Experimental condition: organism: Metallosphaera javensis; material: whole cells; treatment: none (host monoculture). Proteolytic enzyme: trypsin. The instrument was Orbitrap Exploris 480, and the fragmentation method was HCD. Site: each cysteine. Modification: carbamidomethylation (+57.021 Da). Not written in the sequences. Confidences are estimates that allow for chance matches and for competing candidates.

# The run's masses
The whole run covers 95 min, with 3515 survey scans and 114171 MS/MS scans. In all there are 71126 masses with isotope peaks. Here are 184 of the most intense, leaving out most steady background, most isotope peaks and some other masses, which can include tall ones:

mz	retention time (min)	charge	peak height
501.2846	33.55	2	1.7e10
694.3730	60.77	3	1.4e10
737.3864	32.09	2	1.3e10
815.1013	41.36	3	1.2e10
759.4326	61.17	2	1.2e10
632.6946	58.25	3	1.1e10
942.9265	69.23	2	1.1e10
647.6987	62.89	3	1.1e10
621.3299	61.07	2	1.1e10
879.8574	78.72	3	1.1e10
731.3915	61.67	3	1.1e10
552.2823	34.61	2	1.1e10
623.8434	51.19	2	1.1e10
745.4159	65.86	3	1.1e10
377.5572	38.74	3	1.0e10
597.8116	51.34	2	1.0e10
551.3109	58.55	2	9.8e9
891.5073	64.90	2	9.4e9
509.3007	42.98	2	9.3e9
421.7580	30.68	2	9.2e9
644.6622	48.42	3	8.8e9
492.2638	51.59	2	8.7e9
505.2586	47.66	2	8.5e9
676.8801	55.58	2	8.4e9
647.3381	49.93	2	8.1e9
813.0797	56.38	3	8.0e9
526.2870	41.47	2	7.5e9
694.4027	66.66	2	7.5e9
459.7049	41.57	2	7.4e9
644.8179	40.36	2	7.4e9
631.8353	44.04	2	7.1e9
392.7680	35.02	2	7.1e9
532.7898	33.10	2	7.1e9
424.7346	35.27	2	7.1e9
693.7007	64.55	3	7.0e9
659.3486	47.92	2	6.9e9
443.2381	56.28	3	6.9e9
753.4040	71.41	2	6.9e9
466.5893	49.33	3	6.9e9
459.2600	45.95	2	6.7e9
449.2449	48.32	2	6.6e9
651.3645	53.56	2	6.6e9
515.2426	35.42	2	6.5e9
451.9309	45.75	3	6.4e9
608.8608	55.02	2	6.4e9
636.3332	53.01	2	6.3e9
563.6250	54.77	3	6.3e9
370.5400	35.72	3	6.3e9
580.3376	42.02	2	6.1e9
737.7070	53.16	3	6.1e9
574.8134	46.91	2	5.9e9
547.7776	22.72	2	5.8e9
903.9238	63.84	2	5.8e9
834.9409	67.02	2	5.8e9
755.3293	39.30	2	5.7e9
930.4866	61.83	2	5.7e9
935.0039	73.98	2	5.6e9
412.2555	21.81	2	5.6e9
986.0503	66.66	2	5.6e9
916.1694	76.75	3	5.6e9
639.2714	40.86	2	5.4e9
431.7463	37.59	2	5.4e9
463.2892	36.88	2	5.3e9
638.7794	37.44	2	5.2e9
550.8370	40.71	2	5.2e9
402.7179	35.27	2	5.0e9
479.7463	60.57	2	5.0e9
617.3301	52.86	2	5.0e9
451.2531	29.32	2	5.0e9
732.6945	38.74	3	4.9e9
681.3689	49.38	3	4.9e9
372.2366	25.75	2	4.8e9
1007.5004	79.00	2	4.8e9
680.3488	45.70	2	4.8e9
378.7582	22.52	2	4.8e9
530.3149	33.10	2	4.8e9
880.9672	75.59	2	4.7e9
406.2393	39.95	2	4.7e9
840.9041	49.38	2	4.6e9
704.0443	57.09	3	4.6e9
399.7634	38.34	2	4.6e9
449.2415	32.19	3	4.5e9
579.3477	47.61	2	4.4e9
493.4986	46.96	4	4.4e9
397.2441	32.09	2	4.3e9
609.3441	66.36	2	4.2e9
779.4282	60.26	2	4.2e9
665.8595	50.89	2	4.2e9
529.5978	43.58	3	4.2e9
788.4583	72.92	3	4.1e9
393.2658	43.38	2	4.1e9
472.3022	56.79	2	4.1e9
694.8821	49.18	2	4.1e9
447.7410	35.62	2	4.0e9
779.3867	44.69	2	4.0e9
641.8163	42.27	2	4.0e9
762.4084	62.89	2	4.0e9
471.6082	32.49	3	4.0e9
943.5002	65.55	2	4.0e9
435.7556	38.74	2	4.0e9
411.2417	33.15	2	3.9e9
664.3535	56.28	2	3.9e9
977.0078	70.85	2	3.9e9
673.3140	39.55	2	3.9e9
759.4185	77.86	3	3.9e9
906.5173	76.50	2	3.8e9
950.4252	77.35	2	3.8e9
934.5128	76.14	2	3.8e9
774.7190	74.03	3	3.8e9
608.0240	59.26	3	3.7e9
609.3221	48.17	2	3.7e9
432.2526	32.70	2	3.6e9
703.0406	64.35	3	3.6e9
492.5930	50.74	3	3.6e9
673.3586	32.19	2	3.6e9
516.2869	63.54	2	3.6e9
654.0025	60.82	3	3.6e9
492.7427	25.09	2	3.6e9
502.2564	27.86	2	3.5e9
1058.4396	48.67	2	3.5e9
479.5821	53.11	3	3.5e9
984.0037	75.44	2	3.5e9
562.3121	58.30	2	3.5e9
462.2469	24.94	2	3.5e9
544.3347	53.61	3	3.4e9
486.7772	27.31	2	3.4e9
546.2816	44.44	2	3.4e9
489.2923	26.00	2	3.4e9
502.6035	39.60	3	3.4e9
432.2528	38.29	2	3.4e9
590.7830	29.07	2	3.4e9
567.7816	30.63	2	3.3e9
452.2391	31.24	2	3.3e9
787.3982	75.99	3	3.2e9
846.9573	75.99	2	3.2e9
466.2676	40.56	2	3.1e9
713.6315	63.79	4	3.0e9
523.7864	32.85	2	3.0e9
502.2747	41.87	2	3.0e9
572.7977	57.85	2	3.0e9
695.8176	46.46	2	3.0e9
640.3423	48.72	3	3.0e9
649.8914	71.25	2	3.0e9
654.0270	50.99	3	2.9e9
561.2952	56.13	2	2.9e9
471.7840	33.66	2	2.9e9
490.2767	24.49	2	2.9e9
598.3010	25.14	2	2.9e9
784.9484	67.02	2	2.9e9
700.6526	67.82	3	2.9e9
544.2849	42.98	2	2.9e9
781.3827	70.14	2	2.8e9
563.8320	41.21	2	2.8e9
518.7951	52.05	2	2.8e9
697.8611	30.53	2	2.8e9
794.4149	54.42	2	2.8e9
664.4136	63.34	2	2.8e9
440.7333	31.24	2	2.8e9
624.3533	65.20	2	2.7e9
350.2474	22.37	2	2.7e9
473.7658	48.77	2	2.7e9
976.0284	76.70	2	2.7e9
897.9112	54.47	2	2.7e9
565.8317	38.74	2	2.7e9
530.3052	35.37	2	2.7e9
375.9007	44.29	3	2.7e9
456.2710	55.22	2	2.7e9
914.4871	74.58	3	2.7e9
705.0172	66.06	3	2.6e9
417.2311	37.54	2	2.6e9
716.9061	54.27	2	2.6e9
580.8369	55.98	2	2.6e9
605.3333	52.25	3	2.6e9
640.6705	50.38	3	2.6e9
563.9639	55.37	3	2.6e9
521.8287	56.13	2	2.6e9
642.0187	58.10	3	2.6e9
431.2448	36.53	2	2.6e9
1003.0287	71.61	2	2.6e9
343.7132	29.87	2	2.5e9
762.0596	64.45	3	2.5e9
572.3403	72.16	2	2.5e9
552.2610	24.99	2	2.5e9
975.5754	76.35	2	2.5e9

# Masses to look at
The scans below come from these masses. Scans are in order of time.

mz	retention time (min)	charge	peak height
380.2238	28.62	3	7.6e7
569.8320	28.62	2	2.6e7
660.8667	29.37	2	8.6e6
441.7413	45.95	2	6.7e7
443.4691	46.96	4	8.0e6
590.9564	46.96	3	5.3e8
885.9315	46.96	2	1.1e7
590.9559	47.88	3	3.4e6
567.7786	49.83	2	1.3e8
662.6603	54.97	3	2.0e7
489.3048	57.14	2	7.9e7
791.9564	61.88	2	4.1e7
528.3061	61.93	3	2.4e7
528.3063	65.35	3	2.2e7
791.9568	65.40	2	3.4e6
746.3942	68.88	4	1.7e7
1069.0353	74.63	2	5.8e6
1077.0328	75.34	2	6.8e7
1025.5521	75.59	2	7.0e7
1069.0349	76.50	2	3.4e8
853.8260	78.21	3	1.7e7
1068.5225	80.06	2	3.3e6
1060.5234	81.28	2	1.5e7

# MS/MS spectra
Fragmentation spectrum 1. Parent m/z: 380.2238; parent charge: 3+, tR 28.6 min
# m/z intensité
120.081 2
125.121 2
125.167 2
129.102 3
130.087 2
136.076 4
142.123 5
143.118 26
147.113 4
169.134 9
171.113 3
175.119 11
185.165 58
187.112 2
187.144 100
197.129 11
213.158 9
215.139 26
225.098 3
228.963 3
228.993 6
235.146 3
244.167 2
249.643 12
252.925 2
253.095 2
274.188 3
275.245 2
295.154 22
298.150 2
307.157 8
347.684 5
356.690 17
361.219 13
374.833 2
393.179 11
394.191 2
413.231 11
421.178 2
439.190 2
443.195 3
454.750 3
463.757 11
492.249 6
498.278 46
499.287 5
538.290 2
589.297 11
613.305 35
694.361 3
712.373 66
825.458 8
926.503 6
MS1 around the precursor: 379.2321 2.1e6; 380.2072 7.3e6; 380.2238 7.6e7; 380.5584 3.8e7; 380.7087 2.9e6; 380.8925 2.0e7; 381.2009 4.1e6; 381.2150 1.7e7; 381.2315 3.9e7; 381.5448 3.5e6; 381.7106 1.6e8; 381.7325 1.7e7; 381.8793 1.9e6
Peak identities: 187.14 (int. IT-28); 712.37 (y6); 185.17 (a2); 498.28 (y4); 613.31 (y5); 215.14 (int. IT); 356.69 (y6^2); 361.22 (y3); 249.64 (y4^2); 175.12 (y1); 463.76 (y8^2); 413.23 (y7^2); 197.13 (int. IT-18); 213.16 (b2); 307.16 (y5^2); 825.46 (y7); 926.50 (y8); 347.68 (y6-18^2); 225.10 (int. HS); 274.19 (y2); 694.36 (y6-18); 454.75 (y8-18^2); 298.15 (y5-18^2); 253.10 (int. DH)
Best candidate: VITIVDHSVR
Confidence: 99%

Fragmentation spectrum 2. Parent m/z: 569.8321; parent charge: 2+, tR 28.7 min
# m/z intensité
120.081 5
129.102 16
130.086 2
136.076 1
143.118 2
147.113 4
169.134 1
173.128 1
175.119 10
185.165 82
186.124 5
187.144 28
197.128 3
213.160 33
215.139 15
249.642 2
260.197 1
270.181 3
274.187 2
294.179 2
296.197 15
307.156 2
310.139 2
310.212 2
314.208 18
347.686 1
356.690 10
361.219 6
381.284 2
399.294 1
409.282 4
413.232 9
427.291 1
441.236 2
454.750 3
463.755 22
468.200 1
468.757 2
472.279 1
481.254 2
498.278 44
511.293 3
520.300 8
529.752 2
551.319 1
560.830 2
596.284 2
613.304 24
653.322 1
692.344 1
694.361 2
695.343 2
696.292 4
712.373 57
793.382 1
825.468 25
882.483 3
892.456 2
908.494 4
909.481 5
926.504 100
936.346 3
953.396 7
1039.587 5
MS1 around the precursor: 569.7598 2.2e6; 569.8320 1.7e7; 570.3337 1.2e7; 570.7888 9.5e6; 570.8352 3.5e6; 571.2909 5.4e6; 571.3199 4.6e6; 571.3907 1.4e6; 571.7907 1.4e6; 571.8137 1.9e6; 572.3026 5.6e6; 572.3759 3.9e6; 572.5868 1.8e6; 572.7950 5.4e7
The same neutral mass as scan 1, in a different charge state and at about the same time. Recurring here: scan 1's y4, y5, y5^2, y6, y6^2, y7^2, y8 and y8^2.
Peak identities: 926.50 (y8); 185.17 (a2); 712.37 (y6); 498.28 (y4); 213.16 (b2); 187.14 (int. IT-28); 613.30 (y5); 463.76 (y8^2); 314.21 (b3); 296.20 (b3-18); 215.14 (int. IT); 175.12 (y1); 356.69 (y6^2); 413.23 (y7^2); 520.30 (y9^2); 361.22 (y3); 1039.59 (y9); 909.48 (y8-17); 908.49 (y8-18); 409.28 (b4-18); 454.75 (y8-18^2); 197.13 (int. IT-18); 511.29 (y9-18^2); 695.34 (y6-17); 560.83 (precursor-18^2); 274.19 (y2); 307.16 (y5^2); 694.36 (y6-18); 481.25 (y4-17); 596.28 (y5-17); 399.29 (a4); 427.29 (b4); 347.69 (y6-18^2)
Best candidate: VITIVDHSVR
Confidence: 99%

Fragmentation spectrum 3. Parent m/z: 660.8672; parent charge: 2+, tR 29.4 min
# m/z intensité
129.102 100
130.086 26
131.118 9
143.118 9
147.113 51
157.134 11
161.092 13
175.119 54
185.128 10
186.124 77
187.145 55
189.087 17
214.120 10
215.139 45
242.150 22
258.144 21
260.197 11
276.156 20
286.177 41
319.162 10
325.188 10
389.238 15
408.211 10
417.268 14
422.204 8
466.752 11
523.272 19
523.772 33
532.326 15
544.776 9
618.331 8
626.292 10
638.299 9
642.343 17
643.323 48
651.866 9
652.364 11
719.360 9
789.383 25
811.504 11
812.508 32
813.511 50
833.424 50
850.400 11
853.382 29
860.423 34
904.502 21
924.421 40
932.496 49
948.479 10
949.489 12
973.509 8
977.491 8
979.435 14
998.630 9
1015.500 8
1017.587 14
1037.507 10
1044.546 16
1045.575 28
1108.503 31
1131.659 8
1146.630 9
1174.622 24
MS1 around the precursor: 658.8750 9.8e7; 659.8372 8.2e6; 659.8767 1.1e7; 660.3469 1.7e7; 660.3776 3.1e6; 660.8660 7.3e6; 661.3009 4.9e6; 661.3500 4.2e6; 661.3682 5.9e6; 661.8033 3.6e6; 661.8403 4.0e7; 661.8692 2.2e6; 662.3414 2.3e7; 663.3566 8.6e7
Peak identities: nothing assigned
Best candidate: unassigned

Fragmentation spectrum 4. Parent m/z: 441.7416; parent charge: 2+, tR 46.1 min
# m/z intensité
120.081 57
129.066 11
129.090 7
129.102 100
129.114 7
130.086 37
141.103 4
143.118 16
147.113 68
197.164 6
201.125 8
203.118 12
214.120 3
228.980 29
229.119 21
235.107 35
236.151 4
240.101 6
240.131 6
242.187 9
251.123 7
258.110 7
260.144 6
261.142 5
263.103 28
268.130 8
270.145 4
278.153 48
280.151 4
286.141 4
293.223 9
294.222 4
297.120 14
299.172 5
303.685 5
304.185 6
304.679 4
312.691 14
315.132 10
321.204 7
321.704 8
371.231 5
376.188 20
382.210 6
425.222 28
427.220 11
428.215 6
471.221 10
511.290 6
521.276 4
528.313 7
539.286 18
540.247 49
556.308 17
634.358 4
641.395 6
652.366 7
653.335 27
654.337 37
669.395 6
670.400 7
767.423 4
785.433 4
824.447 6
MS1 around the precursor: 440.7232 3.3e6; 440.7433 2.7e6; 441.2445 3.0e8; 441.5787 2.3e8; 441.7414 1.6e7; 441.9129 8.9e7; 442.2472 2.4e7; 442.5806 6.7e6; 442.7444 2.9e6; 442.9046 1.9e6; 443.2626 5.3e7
Peak identities: nothing assigned
Best candidate: no peptide assigned

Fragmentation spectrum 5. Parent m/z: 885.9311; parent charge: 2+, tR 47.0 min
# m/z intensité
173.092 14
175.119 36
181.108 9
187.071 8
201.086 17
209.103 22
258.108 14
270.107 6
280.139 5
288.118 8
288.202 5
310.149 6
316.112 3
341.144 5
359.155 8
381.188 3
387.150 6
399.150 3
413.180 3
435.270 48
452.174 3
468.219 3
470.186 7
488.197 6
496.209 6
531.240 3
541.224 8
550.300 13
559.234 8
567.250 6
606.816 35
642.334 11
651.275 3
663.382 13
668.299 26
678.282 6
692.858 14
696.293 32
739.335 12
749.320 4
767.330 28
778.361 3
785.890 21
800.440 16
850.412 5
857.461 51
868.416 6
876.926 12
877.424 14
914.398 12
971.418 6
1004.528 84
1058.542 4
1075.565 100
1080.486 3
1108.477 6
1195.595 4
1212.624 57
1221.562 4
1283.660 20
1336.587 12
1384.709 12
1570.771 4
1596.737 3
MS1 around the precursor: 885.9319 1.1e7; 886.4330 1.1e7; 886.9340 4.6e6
Peak identities: 1075.57 (y9); 1004.53 (y8); 1212.62 (y10); 857.46 (y7); 435.27 (y3); 175.12 (y1); 606.82 (y10^2); 696.29 (b7); 767.33 (b8); 668.30 (a7); 209.10 (int. AH); 785.89 (y14^2); 1283.66 (y11); 201.09 (b2); 800.44 (y6); 877.42 (precursor-17^2); 173.09 (a2); 258.11 (b3); 692.86 (y12^2); 663.38 (y5); 550.30 (y4); 876.93 (precursor-18^2); 1336.59 (b13); 1384.71 (y12); 914.40 (b9); 739.34 (a8); 642.33 (y11^2); 181.11 (int. AH-28); 187.07 (int. EG); 288.12 (int. GET); 541.22 (b6-18); 559.23 (b6); 359.16 (a4); 470.19 (b5-18); 1108.48 (b11); 270.11 (int. GET-18); 387.15 (b4); 488.20 (b5); 971.42 (b10); 310.15 (int. TAH); 678.28 (b7-18); 288.20 (y2); 850.41 (y15^2); 280.14 (int. AHA); 1570.77 (y14); 749.32 (b8-18); 1058.54 (y9-17); 1221.56 (b12); 1195.60 (y10-17); 531.24 (a6); 316.11 (int. EGE); 1596.74 (b15); 381.19 (int. TAHA); 1080.49 (a11)
Best candidate: AEGETAHAFGHLDFIR
Confidence: 99%

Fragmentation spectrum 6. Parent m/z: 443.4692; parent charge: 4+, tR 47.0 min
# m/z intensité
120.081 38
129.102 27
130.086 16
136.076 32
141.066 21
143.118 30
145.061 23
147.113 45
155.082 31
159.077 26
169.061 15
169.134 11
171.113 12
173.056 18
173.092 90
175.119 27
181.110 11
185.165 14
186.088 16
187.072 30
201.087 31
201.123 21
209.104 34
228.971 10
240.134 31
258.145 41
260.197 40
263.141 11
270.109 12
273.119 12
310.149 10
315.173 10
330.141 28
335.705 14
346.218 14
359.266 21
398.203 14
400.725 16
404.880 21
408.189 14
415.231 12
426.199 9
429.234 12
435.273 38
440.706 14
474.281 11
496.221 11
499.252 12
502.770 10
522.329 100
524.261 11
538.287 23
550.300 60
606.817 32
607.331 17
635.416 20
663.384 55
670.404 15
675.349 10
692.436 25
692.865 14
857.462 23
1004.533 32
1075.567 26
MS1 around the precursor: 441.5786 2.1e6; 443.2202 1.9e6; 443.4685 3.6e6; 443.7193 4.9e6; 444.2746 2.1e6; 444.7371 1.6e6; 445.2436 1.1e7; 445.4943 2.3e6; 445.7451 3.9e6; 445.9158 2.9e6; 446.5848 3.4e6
The same neutral mass as scan 5, at another charge and at about the same time. The peaks in common include scan 5's y3, y4, y5, y7, y8, y9, y10^2 and y12^2.
Peak identities: 173.09 (a2); 550.30 (y4); 663.38 (y5); 120.08 (immonium F); 435.27 (y3); 1004.53 (y8); 606.82 (y10^2); 201.09 (b2); 175.12 (y1); 1075.57 (y9); 538.29 (y9^2); 857.46 (y7); 404.88 (y10^3); 400.73 (y6^2); 692.87 (y12^2); 429.23 (y7^2); 524.26 (y14^3); 310.15 (int. TAH); 502.77 (y8^2)
Best candidate: AEGETAHAFGHLDFIR
Confidence: 99%

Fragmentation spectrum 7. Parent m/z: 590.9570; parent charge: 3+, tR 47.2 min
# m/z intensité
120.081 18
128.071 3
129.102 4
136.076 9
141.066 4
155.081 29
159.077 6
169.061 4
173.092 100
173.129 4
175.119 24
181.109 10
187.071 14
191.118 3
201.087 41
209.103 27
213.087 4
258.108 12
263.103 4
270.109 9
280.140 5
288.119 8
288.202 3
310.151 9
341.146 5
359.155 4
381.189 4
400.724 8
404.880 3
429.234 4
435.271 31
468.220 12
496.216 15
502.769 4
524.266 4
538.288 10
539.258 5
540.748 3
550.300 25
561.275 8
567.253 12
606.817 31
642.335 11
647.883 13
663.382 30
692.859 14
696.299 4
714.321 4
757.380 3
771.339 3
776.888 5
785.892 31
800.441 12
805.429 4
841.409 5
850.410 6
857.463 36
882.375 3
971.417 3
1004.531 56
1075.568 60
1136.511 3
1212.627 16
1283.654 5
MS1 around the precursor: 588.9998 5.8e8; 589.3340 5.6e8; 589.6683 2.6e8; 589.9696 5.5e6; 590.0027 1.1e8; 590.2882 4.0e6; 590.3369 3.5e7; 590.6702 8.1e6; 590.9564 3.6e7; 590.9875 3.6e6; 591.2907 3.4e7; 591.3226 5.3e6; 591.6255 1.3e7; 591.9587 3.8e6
Same neutral mass as scan 6, in a different charge state and at about the same time. Shared peaks include that scan's y7^2, y8, y8^2, y9, y9^2, y10^2, y12^2 and y14^3.
Peak identities: 173.09 (a2); 1075.57 (y9); 1004.53 (y8); 201.09 (b2); 857.46 (y7); 785.89 (y14^2); 606.82 (y10^2); 435.27 (y3); 663.38 (y5); 209.10 (int. AH); 550.30 (y4); 175.12 (y1); 120.08 (immonium F); 1212.63 (y10); 187.07 (int. EG); 692.86 (y12^2); 258.11 (b3); 800.44 (y6); 642.34 (y11^2); 538.29 (y9^2); 181.11 (int. AH-28); 310.15 (int. TAH); 270.11 (int. GET-18); 288.12 (int. GET); 400.72 (y6^2); 159.08 (int. EG-28); 850.41 (y15^2); 841.41 (y15-18^2); 776.89 (y14-18^2); 280.14 (int. AHA); 1283.65 (y11); 524.27 (y14^3); 429.23 (y7^2); 381.19 (int. TAHA); 169.06 (int. EG-18); 696.30 (b7); 263.10 (int. DF); 359.16 (int. GETA); 502.77 (y8^2); 288.20 (y2); 757.38 (y13^2); 971.42 (b10)
Best candidate: AEGETAHAFGHLDFIR
Confidence: 99%

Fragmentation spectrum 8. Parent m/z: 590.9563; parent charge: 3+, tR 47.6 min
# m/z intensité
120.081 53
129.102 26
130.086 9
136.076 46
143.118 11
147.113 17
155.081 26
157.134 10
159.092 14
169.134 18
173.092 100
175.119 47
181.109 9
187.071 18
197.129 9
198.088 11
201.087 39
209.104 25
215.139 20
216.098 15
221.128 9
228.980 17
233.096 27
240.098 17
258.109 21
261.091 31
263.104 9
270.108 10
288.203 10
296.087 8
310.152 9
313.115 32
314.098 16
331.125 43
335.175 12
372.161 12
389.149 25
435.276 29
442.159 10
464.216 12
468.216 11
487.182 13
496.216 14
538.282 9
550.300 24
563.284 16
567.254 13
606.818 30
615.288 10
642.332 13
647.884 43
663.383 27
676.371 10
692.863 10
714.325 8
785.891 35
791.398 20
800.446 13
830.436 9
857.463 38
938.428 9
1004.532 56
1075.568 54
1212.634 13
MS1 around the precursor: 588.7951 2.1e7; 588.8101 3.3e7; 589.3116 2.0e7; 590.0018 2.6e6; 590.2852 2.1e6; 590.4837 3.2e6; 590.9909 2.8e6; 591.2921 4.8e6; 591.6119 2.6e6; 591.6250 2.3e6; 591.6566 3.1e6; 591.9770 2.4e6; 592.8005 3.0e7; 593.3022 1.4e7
Same neutral mass as scan 5, in a different charge state. Recurring here: scan 5's y7, y8, y9, y10, y10^2, y11^2, y12^2 and y14^2.
Peak identities: 173.09 (a2); 1004.53 (y8); 1075.57 (y9); 120.08 (immonium F); 175.12 (y1); 201.09 (b2); 857.46 (y7); 785.89 (y14^2); 606.82 (y10^2); 435.28 (y3); 663.38 (y5); 209.10 (int. AH); 550.30 (y4); 258.11 (b3); 187.07 (int. EG); 240.10 (b3-18); 1212.63 (y10); 642.33 (y11^2); 800.45 (y6); 288.20 (y2); 692.86 (y12^2); 181.11 (int. AH-28); 263.10 (int. DF); 310.15 (int. TAH)
Best candidate: AEGETAHAFGHLDFIR
Confidence: 99%

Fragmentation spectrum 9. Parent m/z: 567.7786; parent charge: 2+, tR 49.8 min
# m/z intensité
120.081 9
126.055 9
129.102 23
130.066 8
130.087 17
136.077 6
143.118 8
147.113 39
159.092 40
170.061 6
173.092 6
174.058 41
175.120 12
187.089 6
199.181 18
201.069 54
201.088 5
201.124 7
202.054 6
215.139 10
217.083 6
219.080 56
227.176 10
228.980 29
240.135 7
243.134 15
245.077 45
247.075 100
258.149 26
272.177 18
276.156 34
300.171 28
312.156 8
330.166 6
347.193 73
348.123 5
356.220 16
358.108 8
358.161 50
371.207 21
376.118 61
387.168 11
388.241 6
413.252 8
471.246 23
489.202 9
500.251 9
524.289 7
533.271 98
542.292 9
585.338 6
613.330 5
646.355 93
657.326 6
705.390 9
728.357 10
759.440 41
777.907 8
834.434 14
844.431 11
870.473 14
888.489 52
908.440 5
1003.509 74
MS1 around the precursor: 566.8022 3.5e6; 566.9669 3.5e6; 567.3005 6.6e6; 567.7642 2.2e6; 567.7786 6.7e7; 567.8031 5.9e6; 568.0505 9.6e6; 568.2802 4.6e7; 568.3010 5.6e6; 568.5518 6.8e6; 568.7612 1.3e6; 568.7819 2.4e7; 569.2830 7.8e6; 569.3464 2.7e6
Peak identities: 247.08 (b2); 533.27 (y4); 646.36 (y5); 1003.51 (y8); 347.19 (y3); 376.12 (b3); 219.08 (a2); 888.49 (y7); 358.16 (int. DEI); 245.08 (int. DE); 759.44 (y6); 159.09 (immonium W); 147.11 (y1); 276.16 (y2); 300.17 (int. LW); 129.10 (y1-18); 471.25 (int. DEIL); 371.21 (int. LWA); 272.18 (int. LW-28); 199.18 (int. IL-28); 130.09 (y1-17); 356.22 (int. EIL); 243.13 (int. EI); 870.47 (y7-18); 387.17 (int. WAE); 215.14 (int. EI-28); 227.18 (int. IL); 500.25 (int. LWAE); 489.20 (b4); 413.25 (int. ILW); 358.11 (b3-18); 173.09 (int. AE-28); 217.08 (int. DE-28); 330.17 (y3-17); 201.09 (int. AE); 348.12 (a3)
Best candidate: MDEILWAEK
Confidence: 99%

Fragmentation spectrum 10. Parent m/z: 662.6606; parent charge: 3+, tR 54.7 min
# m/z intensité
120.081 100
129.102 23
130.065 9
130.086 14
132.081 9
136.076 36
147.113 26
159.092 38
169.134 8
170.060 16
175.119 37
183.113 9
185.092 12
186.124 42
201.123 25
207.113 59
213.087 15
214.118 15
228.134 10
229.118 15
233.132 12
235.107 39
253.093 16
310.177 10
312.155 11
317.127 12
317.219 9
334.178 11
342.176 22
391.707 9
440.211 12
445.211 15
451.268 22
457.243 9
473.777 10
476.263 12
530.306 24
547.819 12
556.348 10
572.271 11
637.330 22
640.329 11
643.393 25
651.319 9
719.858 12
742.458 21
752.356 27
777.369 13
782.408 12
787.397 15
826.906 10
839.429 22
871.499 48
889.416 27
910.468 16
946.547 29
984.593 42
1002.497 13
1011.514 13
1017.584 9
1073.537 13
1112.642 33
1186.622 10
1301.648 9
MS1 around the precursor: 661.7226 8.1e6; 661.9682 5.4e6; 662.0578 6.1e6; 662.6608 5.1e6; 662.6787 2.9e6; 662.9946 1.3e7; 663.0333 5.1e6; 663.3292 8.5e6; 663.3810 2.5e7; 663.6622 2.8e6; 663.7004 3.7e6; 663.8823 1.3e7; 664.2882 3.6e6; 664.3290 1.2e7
Peak identities: 120.08 (immonium F); 207.11 (a2); 235.11 (b2); 175.12 (y1); 136.08 (immonium Y); 752.36 (y6); 889.42 (y7); 637.33 (y5); 445.21 (y7^2); 1073.54 (y9); 1002.50 (y8); 777.37 (y13^2); 719.86 (y12^2); 334.18 (b3); 826.91 (y14^2); 1186.62 (y10); 457.24 (y4-17); 1301.65 (y11)
Best candidate: SFVVDHDLAIHDYIADR
Confidence: 99%

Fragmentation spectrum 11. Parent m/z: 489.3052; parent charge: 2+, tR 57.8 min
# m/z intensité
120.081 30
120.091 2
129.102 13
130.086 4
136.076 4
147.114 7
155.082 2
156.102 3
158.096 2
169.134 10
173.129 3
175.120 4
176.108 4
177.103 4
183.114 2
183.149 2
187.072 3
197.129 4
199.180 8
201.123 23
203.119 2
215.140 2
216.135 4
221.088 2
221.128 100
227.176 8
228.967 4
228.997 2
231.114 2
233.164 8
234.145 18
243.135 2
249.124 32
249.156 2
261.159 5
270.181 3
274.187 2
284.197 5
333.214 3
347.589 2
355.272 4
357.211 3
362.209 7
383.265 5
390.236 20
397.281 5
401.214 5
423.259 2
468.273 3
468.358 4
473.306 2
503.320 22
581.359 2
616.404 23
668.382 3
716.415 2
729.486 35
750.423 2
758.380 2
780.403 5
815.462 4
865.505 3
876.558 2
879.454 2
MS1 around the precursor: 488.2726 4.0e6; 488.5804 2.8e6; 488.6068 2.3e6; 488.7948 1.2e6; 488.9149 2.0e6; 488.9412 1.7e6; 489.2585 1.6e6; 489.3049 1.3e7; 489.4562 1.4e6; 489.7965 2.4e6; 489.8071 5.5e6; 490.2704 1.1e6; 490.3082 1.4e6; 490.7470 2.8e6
Peak identities: 221.13 (a2); 729.49 (y7); 249.12 (b2); 120.08 (immonium F); 616.40 (y6); 503.32 (y5); 390.24 (y4); 234.15 (y2); 129.10 (y1-18); 199.18 (int. LL-28); 227.18 (int. LL); 233.16 (int. FL-28); 147.11 (y1); 362.21 (b3); 261.16 (int. FL); 284.20 (int. LLG); 383.27 (int. LLGV); 397.28 (int. LLLG); 130.09 (y1-17); 216.14 (y2-18); 270.18 (int. LGV); 333.21 (y3); 357.21 (int. LGVS); 876.56 (y8); 231.11 (b2-18)
Best candidate: TFLLLGVSK
Confidence: 99%

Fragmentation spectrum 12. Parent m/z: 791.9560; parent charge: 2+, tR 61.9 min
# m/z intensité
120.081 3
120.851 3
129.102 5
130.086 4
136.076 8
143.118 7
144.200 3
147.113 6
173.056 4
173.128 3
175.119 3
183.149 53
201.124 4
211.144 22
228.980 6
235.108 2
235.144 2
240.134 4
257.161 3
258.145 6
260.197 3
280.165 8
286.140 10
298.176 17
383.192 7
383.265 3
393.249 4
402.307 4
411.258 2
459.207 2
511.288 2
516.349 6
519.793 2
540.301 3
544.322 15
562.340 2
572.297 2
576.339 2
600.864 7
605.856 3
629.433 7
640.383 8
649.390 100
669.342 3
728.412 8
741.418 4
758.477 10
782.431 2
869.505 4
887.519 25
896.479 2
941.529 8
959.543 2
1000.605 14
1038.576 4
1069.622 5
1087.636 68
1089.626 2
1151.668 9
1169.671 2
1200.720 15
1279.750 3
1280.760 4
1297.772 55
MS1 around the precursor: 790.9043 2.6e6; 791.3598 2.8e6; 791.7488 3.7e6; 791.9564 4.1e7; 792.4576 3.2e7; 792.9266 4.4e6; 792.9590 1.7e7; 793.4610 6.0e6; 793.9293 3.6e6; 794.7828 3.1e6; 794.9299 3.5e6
Peak identities: 649.39 (y11^2); 1087.64 (y9); 1297.77 (y11); 183.15 (int. IP-28); 887.52 (y7); 211.14 (int. IP); 298.18 (int. PIS); 544.32 (y9^2); 1200.72 (y10); 1000.61 (y8); 286.14 (b3); 758.48 (y6); 280.17 (int. PIS-18); 640.38 (y11-18^2); 629.43 (y5); 600.86 (y10^2); 383.19 (b4); 258.15 (a3); 516.35 (y4); 147.11 (y1); 129.10 (y1-18); 1069.62 (y9-18); 1280.76 (y11-18 isotope); 402.31 (y3); 173.06 (b2); 869.51 (y7-18); 201.12 (int. IS); 130.09 (y1-17); 669.34 (int. PISIEE); 173.13 (int. IS-28); 1279.75 (y11-18); 257.16 (int. NK(me)); 540.30 (int. PISIE); 260.20 (y2); 459.21 (int. SIEE); 411.26 (int. IPIS)
Best candidate: DGIPISIEELNK(me)LK
Confidence: 90%

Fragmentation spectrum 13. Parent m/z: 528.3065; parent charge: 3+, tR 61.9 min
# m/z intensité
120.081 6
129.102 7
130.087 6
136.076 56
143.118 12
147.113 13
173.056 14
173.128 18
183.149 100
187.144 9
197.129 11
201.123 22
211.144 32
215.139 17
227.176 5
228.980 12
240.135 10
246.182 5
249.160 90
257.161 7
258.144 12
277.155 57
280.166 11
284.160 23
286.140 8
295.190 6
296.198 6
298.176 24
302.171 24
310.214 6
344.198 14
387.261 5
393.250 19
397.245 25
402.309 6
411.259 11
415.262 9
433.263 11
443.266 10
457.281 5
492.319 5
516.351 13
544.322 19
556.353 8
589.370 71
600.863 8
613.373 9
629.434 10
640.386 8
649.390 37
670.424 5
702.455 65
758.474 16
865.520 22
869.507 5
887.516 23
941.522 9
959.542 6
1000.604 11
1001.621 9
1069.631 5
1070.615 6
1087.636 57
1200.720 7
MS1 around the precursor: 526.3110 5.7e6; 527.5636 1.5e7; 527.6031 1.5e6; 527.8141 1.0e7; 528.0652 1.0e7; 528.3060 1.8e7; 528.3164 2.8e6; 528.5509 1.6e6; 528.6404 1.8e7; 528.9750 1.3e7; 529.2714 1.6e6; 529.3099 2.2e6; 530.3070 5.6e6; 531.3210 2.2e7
Same neutral mass as scan 12, at another charge and at about the same time. Recurring here: that scan's y6, y7, y8, y9, y9^2, y10, y10^2 and y11^2.
Peak identities: 1087.64 (y9); 649.39 (y11^2); 298.18 (int. PIS); 887.52 (y7); 544.32 (y9^2); 758.47 (y6); 173.06 (b2); 147.11 (y1); 516.35 (y4); 258.14 (a3); 411.26 (int. IPIS); 280.17 (int. PIS-18); 1000.60 (y8); 433.26 (y11^3); 629.43 (y5); 286.14 (b3); 640.39 (y11-18^2); 600.86 (y10^2); 1200.72 (y10); 129.10 (y1-18); 130.09 (y1-17); 402.31 (y3); 1070.62 (y9-17); 1069.63 (y9-18); 869.51 (y7-18)
Best candidate: DGIPISIEELNK(me)LK
Confidence: 90%

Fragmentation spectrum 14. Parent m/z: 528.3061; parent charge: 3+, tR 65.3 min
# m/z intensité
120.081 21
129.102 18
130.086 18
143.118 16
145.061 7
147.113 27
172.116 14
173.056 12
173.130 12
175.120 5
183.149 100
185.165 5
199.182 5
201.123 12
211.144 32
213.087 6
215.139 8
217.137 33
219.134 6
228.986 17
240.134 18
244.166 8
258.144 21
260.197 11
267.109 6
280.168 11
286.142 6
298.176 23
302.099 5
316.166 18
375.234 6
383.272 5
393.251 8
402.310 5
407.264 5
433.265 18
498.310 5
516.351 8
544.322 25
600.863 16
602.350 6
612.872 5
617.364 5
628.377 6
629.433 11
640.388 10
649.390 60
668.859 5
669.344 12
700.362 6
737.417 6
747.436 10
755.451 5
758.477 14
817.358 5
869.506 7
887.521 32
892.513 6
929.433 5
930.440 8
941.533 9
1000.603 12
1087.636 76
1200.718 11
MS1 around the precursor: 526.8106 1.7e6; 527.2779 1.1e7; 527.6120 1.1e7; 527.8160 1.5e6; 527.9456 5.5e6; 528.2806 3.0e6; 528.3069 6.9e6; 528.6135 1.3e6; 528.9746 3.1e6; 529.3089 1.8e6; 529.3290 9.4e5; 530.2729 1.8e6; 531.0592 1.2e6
The same neutral mass as scan 12, in a different charge state, but 3 min later. Recurring here: scan 12's y6, y7, y8, y9, y9^2, y10, y10^2 and y11^2.
Peak identities: 183.15 (int. IP-28); 1087.64 (y9); 649.39 (y11^2); 211.14 (int. IP); 887.52 (y7); 147.11 (y1); 544.32 (y9^2); 298.18 (int. PIS); 258.14 (a3); 129.10 (y1-18); 433.27 (y11^3); 130.09 (y1-17); 600.86 (y10^2); 758.48 (y6); 173.06 (b2); 1000.60 (y8); 173.13 (int. IS-28); 201.12 (int. IS); 669.34 (int. PISIEE); 280.17 (int. PIS-18); 260.20 (y2); 629.43 (y5); 1200.72 (y10); 640.39 (y11-18^2); 516.35 (y4); 145.06 (a2); 869.51 (y7-18); 286.14 (b3); 402.31 (y3)
Best candidate: DGIPISIEELNK(me)LK
Confidence: 90%

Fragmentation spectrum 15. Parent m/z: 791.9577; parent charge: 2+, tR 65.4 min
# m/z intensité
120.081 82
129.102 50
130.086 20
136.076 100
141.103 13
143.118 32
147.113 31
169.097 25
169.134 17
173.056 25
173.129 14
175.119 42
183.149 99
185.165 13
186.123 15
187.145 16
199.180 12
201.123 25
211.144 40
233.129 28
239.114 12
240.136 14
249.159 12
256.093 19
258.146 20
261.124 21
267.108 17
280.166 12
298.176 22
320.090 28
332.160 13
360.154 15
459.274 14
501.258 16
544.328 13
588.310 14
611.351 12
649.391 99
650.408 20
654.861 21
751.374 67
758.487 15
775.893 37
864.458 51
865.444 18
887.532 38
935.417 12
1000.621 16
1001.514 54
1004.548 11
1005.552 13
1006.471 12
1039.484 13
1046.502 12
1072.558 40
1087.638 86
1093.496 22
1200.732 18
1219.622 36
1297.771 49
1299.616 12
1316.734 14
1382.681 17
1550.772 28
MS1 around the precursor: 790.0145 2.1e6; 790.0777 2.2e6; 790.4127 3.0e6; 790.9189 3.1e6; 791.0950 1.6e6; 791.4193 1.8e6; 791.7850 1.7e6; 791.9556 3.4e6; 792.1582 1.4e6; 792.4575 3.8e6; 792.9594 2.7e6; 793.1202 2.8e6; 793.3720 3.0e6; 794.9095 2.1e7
The same neutral mass as scan 13, in a different charge state, but 3 min later. The peaks in common include that scan's y1, y6, y7, y8, y9, y9^2, y10 and y11^2.
Peak identities: 649.39 (y11^2); 1087.64 (y9); 129.10 (y1-18); 1297.77 (y11); 887.53 (y7); 147.11 (y1); 173.06 (b2); 298.18 (int. PIS); 258.15 (a3); 130.09 (y1-17); 1200.73 (y10); 1000.62 (y8); 758.49 (y6); 544.33 (y9^2); 280.17 (int. PIS-18)
Best candidate: DGIPISIEELNK(me)LK
Confidence: 65%
Other possibilities: DGIPISIEE(me)LNKLK, probability 20%
The site of the modification is ambiguous.

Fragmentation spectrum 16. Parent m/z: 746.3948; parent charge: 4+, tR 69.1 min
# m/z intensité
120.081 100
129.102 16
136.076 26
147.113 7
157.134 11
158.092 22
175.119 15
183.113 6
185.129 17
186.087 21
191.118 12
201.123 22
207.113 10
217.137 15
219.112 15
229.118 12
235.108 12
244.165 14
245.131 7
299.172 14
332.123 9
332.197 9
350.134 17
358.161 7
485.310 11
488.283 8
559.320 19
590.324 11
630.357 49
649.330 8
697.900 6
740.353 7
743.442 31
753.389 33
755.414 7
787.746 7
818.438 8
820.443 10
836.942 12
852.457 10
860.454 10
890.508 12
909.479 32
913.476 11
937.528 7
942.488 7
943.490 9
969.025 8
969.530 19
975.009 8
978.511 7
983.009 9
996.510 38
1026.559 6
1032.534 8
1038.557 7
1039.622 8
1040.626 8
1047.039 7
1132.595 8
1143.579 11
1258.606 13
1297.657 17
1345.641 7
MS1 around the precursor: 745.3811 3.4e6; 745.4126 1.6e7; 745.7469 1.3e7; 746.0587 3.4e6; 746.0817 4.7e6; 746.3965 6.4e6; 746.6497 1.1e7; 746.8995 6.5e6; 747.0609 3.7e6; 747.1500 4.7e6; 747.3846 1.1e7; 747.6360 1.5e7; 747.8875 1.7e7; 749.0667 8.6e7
Peak identities: 120.08 (immonium F); 630.36 (y6); 743.44 (y7); 201.12 (a2); 158.09 (y1-17); 559.32 (y5); 175.12 (y1); 229.12 (b2); 890.51 (y8); 983.01 (b17^2); 332.20 (int. FIA); 488.28 (y4); 1047.04 (b18^2); 358.16 (b3)
Best candidate: EVELFKQNVDLHTPSLNQFIAAEAIR
Confidence: 90%

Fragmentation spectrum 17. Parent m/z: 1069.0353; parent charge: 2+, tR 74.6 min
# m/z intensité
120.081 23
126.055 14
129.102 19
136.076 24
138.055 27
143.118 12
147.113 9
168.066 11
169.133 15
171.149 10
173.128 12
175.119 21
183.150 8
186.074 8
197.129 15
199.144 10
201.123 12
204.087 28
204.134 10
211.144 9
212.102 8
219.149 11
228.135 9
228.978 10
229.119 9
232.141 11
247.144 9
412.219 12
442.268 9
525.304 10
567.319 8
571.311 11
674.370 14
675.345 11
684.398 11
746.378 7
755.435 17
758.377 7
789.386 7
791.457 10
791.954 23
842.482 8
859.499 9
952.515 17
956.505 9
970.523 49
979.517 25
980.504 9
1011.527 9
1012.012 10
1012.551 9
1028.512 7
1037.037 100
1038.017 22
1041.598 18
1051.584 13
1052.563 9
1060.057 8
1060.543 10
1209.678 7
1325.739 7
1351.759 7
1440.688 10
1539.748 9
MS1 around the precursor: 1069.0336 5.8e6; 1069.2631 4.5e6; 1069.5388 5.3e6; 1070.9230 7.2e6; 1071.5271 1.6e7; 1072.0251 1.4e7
Peak identities: 120.08 (immonium F); 175.12 (y1); 674.37 (y6); 1440.69 (y12); 1539.75 (y13); 212.10 (b2-18); 789.39 (y7)
Best candidate: QTAPTVVFFDEIDSIAPMR
Confidence: 90%

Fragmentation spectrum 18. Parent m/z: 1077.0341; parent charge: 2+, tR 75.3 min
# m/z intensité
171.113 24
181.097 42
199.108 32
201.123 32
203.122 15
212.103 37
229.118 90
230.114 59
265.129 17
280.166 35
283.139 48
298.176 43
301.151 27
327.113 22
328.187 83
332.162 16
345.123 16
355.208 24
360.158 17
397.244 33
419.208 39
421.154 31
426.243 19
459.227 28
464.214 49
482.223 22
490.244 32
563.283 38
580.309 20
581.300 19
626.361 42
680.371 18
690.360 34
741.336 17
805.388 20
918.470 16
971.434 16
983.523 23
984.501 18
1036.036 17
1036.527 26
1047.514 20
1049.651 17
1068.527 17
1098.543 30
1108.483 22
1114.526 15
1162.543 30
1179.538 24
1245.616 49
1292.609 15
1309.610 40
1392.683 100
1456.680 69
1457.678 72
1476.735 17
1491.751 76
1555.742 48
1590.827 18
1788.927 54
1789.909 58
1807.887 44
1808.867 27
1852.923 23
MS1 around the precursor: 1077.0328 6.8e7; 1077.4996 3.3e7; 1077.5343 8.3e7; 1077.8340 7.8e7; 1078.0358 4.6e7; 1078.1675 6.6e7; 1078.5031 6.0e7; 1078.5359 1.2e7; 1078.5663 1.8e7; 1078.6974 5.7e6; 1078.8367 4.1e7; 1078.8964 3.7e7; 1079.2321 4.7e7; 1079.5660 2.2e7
Against scan 17, the neutral mass is about 16.00 Da heavier. Shifted by that mass: scan 17's y6 to 690.36, y7 to 805.39, y12 to 1456.68, y13 to 1555.74.
Peak identities: 1392.68 (y12-64); 1491.75 (y13-64); 1457.68 (y12 isotope); 1456.68 (y12); 230.11 (b2); 1788.93 (y16-64); 1245.62 (y11-64); 1555.74 (y13); 283.14 (b3-18); 298.18 (int. PTV); 626.36 (y6-64); 1309.61 (y11); 419.21 (y3); 212.10 (b2-18); 280.17 (int. PTV-18); 690.36 (y6); 397.24 (int. PTVV); 490.24 (y4); 1098.54 (y10-64); 1162.54 (y10); 301.15 (b3); 355.21 (y3-64); 1852.92 (y16); 482.22 (b5-17); 580.31 (b6-18); 805.39 (y7); 1047.51 (y9); 426.24 (y4-64); 1590.83 (y14-64); 1068.53 (precursor-17^2); 918.47 (y8)
Best candidate: QTAPTVVFFDEIDSIAPM(ox)R
Confidence: 99%

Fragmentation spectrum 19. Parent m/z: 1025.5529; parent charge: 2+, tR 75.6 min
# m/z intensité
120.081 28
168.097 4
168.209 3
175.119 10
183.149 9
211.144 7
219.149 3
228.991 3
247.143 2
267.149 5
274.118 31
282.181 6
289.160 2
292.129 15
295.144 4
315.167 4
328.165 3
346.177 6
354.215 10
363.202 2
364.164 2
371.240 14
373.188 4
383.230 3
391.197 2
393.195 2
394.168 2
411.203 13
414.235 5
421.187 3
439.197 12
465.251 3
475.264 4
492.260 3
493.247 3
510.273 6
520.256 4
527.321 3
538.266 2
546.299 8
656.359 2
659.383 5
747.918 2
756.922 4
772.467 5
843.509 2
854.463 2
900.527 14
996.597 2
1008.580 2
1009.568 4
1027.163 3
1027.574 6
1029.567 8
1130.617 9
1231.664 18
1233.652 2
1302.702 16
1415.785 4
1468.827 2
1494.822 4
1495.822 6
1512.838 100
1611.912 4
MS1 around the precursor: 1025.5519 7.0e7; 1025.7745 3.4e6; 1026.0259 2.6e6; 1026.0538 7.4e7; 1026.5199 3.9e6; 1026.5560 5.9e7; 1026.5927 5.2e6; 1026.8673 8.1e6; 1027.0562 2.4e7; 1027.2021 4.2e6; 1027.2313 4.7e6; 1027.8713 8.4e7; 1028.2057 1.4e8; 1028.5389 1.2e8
Peak identities: 1512.84 (y15); 274.12 (b3-18); 120.08 (immonium F); 1231.66 (y12); 1302.70 (y13); 292.13 (b3); 900.53 (y9); 411.20 (a4); 439.20 (b4); 175.12 (y1); 1130.62 (y11); 183.15 (int. PL-28); 546.30 (y5); 1029.57 (y10); 211.14 (int. PL); 510.27 (a5); 282.18 (int. PLA); 1495.82 (y15-17); 772.47 (y7); 267.15 (int. FF-28); 659.38 (y6); 475.26 (y4); 1415.79 (y14); 1494.82 (y15-18); 295.14 (int. FF); 1611.91 (y16); 756.92 (y15^2); 520.26 (b5-18); 219.15 (int. FV-28); 421.19 (b4-18); 383.23 (int. PLAT); 538.27 (b5); 843.51 (y8); 247.14 (int. FV); 747.92 (y15-18^2); 289.16 (y2)
Best candidate: GSFFVPLATTEGALIASVNR
Confidence: 99%

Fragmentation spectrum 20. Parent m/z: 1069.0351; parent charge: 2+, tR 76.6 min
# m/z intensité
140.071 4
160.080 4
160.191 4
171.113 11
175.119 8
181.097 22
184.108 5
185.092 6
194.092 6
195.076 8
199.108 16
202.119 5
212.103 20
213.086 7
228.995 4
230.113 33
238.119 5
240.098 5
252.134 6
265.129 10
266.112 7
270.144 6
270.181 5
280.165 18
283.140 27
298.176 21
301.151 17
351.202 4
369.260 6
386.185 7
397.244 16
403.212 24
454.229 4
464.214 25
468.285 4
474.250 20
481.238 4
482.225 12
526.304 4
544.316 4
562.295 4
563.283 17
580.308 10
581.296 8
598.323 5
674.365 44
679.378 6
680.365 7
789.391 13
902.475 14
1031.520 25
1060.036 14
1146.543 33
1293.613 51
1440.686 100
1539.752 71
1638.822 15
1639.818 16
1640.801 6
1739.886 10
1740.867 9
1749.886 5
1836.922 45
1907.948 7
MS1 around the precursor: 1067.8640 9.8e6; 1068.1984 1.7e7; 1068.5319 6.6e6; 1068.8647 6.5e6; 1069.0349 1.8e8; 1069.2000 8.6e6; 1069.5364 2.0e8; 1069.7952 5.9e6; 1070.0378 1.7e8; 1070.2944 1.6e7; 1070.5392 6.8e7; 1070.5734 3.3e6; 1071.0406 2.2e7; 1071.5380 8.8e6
Same precursor as scan 17, but 2 min later. Recurring here: that scan's y1, y6, y7, y12 and y13.
Peak identities: 1440.69 (y12); 1539.75 (y13); 1293.61 (y11); 1836.92 (y16); 674.37 (y6); 1146.54 (y10); 230.11 (b2); 283.14 (b3-18); 1031.52 (y9); 403.21 (y3); 181.10 (int. PT-18); 298.18 (int. PTV); 212.10 (b2-18); 474.25 (y4); 280.17 (int. PTV-18); 301.15 (b3); 1639.82 (y14 isotope); 199.11 (int. PT); 397.24 (int. PTVV); 1638.82 (y14); 1060.04 (precursor-18^2); 902.48 (y8); 789.39 (y7); 482.23 (b5-17); 171.11 (int. PT-28); 580.31 (b6-18); 175.12 (y1); 581.30 (b6-17); 386.19 (y3-17); 213.09 (b2-17); 680.37 (b7-17); 1907.95 (y17); 679.38 (b7-18); 270.14 (int. TAP); 252.13 (int. TAP-18); 202.12 (a2); 598.32 (b6); 481.24 (b5-18); 544.32 (int. PTVVF)
Best candidate: QTAPTVVFFDEIDSIAPMR
Confidence: 99%

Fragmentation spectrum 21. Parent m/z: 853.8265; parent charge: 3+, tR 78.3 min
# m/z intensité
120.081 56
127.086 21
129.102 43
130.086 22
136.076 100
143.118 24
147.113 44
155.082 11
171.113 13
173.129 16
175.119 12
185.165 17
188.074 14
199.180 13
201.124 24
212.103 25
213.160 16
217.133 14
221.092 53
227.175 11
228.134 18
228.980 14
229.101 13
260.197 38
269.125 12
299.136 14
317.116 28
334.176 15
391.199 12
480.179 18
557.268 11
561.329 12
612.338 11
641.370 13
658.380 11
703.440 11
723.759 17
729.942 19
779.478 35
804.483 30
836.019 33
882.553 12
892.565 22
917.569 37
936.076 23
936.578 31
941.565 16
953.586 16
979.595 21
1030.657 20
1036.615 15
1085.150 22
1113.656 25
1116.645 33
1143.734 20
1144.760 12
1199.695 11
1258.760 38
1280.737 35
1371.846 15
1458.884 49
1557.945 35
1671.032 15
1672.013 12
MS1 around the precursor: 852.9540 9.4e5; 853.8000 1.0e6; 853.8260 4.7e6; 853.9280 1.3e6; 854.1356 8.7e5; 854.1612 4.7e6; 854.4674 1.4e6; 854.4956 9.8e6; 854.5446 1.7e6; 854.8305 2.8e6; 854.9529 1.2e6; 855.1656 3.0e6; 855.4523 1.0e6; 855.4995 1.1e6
Peak identities: nothing assigned
Best candidate: unassigned

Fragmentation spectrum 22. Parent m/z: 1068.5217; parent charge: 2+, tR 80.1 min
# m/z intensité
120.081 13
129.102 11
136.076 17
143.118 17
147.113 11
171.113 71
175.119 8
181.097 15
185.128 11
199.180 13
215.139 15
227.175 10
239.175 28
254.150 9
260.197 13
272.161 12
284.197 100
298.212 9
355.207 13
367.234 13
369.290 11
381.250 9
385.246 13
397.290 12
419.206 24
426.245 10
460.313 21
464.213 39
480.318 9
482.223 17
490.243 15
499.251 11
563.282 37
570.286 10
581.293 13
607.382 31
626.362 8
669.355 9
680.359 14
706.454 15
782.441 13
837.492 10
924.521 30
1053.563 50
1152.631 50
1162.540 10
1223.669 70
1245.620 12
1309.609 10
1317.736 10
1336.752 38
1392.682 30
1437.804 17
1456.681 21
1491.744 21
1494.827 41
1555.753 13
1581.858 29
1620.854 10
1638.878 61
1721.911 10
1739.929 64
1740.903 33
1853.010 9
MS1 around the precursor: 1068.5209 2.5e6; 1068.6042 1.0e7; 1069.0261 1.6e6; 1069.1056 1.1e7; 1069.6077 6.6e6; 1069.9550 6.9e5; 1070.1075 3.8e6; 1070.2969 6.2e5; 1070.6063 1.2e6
Compared with scan 18, the neutral mass is about 17.02 Da lighter. Shared peaks include that scan's y3, y4, y10, y11, y12 and y13.
Peak identities: 464.21 (b5-18); 563.28 (b6-18); 1392.68 (y12-64); 419.21 (y3); 1456.68 (y12); 1491.74 (y13-64); 482.22 (b5); 490.24 (y4); 680.36 (b7); 1555.75 (y13); 355.21 (y3-64); 120.08 (immonium F); 581.29 (b6); 426.25 (y4-64); 1162.54 (y10); 1309.61 (y11); 626.36 (y6-64); 175.12 (y1)
Best candidate: (pyro)-QTAPTVVFFDEIDSIAPM(ox)R
Confidence: 90%

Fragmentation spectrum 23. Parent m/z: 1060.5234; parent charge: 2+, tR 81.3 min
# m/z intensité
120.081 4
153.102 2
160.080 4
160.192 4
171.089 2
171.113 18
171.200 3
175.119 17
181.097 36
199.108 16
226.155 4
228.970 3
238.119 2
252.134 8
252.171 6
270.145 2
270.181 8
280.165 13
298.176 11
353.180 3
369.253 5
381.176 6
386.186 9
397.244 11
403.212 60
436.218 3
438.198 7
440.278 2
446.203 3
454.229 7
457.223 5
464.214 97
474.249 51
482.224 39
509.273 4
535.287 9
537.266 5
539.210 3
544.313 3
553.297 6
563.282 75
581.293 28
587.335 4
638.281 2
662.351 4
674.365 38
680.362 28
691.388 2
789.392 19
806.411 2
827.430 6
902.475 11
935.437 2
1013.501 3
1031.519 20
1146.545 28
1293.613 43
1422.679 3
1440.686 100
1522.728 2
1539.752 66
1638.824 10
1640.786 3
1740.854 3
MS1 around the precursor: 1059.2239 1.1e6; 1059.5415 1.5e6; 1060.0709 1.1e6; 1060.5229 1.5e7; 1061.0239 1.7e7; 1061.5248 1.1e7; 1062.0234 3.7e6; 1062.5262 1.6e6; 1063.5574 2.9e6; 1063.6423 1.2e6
Relative to scan 22, this peptide measures about 16.00 Da lighter. Shared peaks include scan 22's b5, b6, b7 and y1. Shifted by that mass: scan 22's y3 to 403.21, y4 to 474.25, y10 to 1146.55, y11 to 1293.61, y12 to 1440.69.
Peak identities: 1440.69 (y12); 464.21 (b5-18); 563.28 (b6-18); 1539.75 (y13); 403.21 (y3); 474.25 (y4); 1293.61 (y11); 482.22 (b5); 674.37 (y6); 181.10 (int. PT-18); 1146.55 (y10); 581.29 (b6); 680.36 (b7); 1031.52 (y9); 789.39 (y7); 171.11 (int. PT-28); 175.12 (y1); 199.11 (int. PT); 280.17 (int. PTV-18); 902.48 (y8); 397.24 (int. PTVV); 298.18 (int. PTV); 1638.82 (y14); 386.19 (y3-17); 252.13 (int. TAP-18); 454.23 (a5); 553.30 (a6); 827.43 (b8); 381.18 (b4); 457.22 (y4-17); 587.34 (y5); 662.35 (b7-18); 120.08 (immonium F); 353.18 (a4); 544.31 (int. PTVVF); 539.21 (int. FFDE); 1013.50 (y9-18); 1422.68 (y12-18); 270.15 (int. TAP); 1522.73 (y13-17)
Best candidate: (pyro)-QTAPTVVFFDEIDSIAPMR
Confidence: 99%

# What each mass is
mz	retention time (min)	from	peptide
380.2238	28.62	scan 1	VITIVDHSVR
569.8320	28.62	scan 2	VITIVDHSVR
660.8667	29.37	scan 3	no label
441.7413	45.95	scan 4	no label
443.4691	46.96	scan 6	AEGETAHAFGHLDFIR
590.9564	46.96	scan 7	AEGETAHAFGHLDFIR
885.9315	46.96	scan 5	AEGETAHAFGHLDFIR
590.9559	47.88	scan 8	AEGETAHAFGHLDFIR
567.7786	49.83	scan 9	MDEILWAEK
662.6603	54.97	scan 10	SFVVDHDLAIHDYIADR
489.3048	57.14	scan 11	TFLLLGVSK
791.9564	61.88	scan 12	DGIPISIEELNK(me)LK
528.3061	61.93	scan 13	DGIPISIEELNK(me)LK
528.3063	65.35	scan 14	DGIPISIEELNK(me)LK
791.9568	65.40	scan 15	DGIPISIEELNK(me)LK (site uncertain)
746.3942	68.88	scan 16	EVELFKQNVDLHTPSLNQFIAAEAIR
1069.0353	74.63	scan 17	QTAPTVVFFDEIDSIAPMR
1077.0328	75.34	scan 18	QTAPTVVFFDEIDSIAPM(ox)R
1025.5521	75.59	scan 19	GSFFVPLATTEGALIASVNR
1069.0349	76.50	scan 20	QTAPTVVFFDEIDSIAPMR
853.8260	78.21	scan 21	no label
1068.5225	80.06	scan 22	(pyro)-QTAPTVVFFDEIDSIAPM(ox)R
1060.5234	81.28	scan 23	(pyro)-QTAPTVVFFDEIDSIAPMR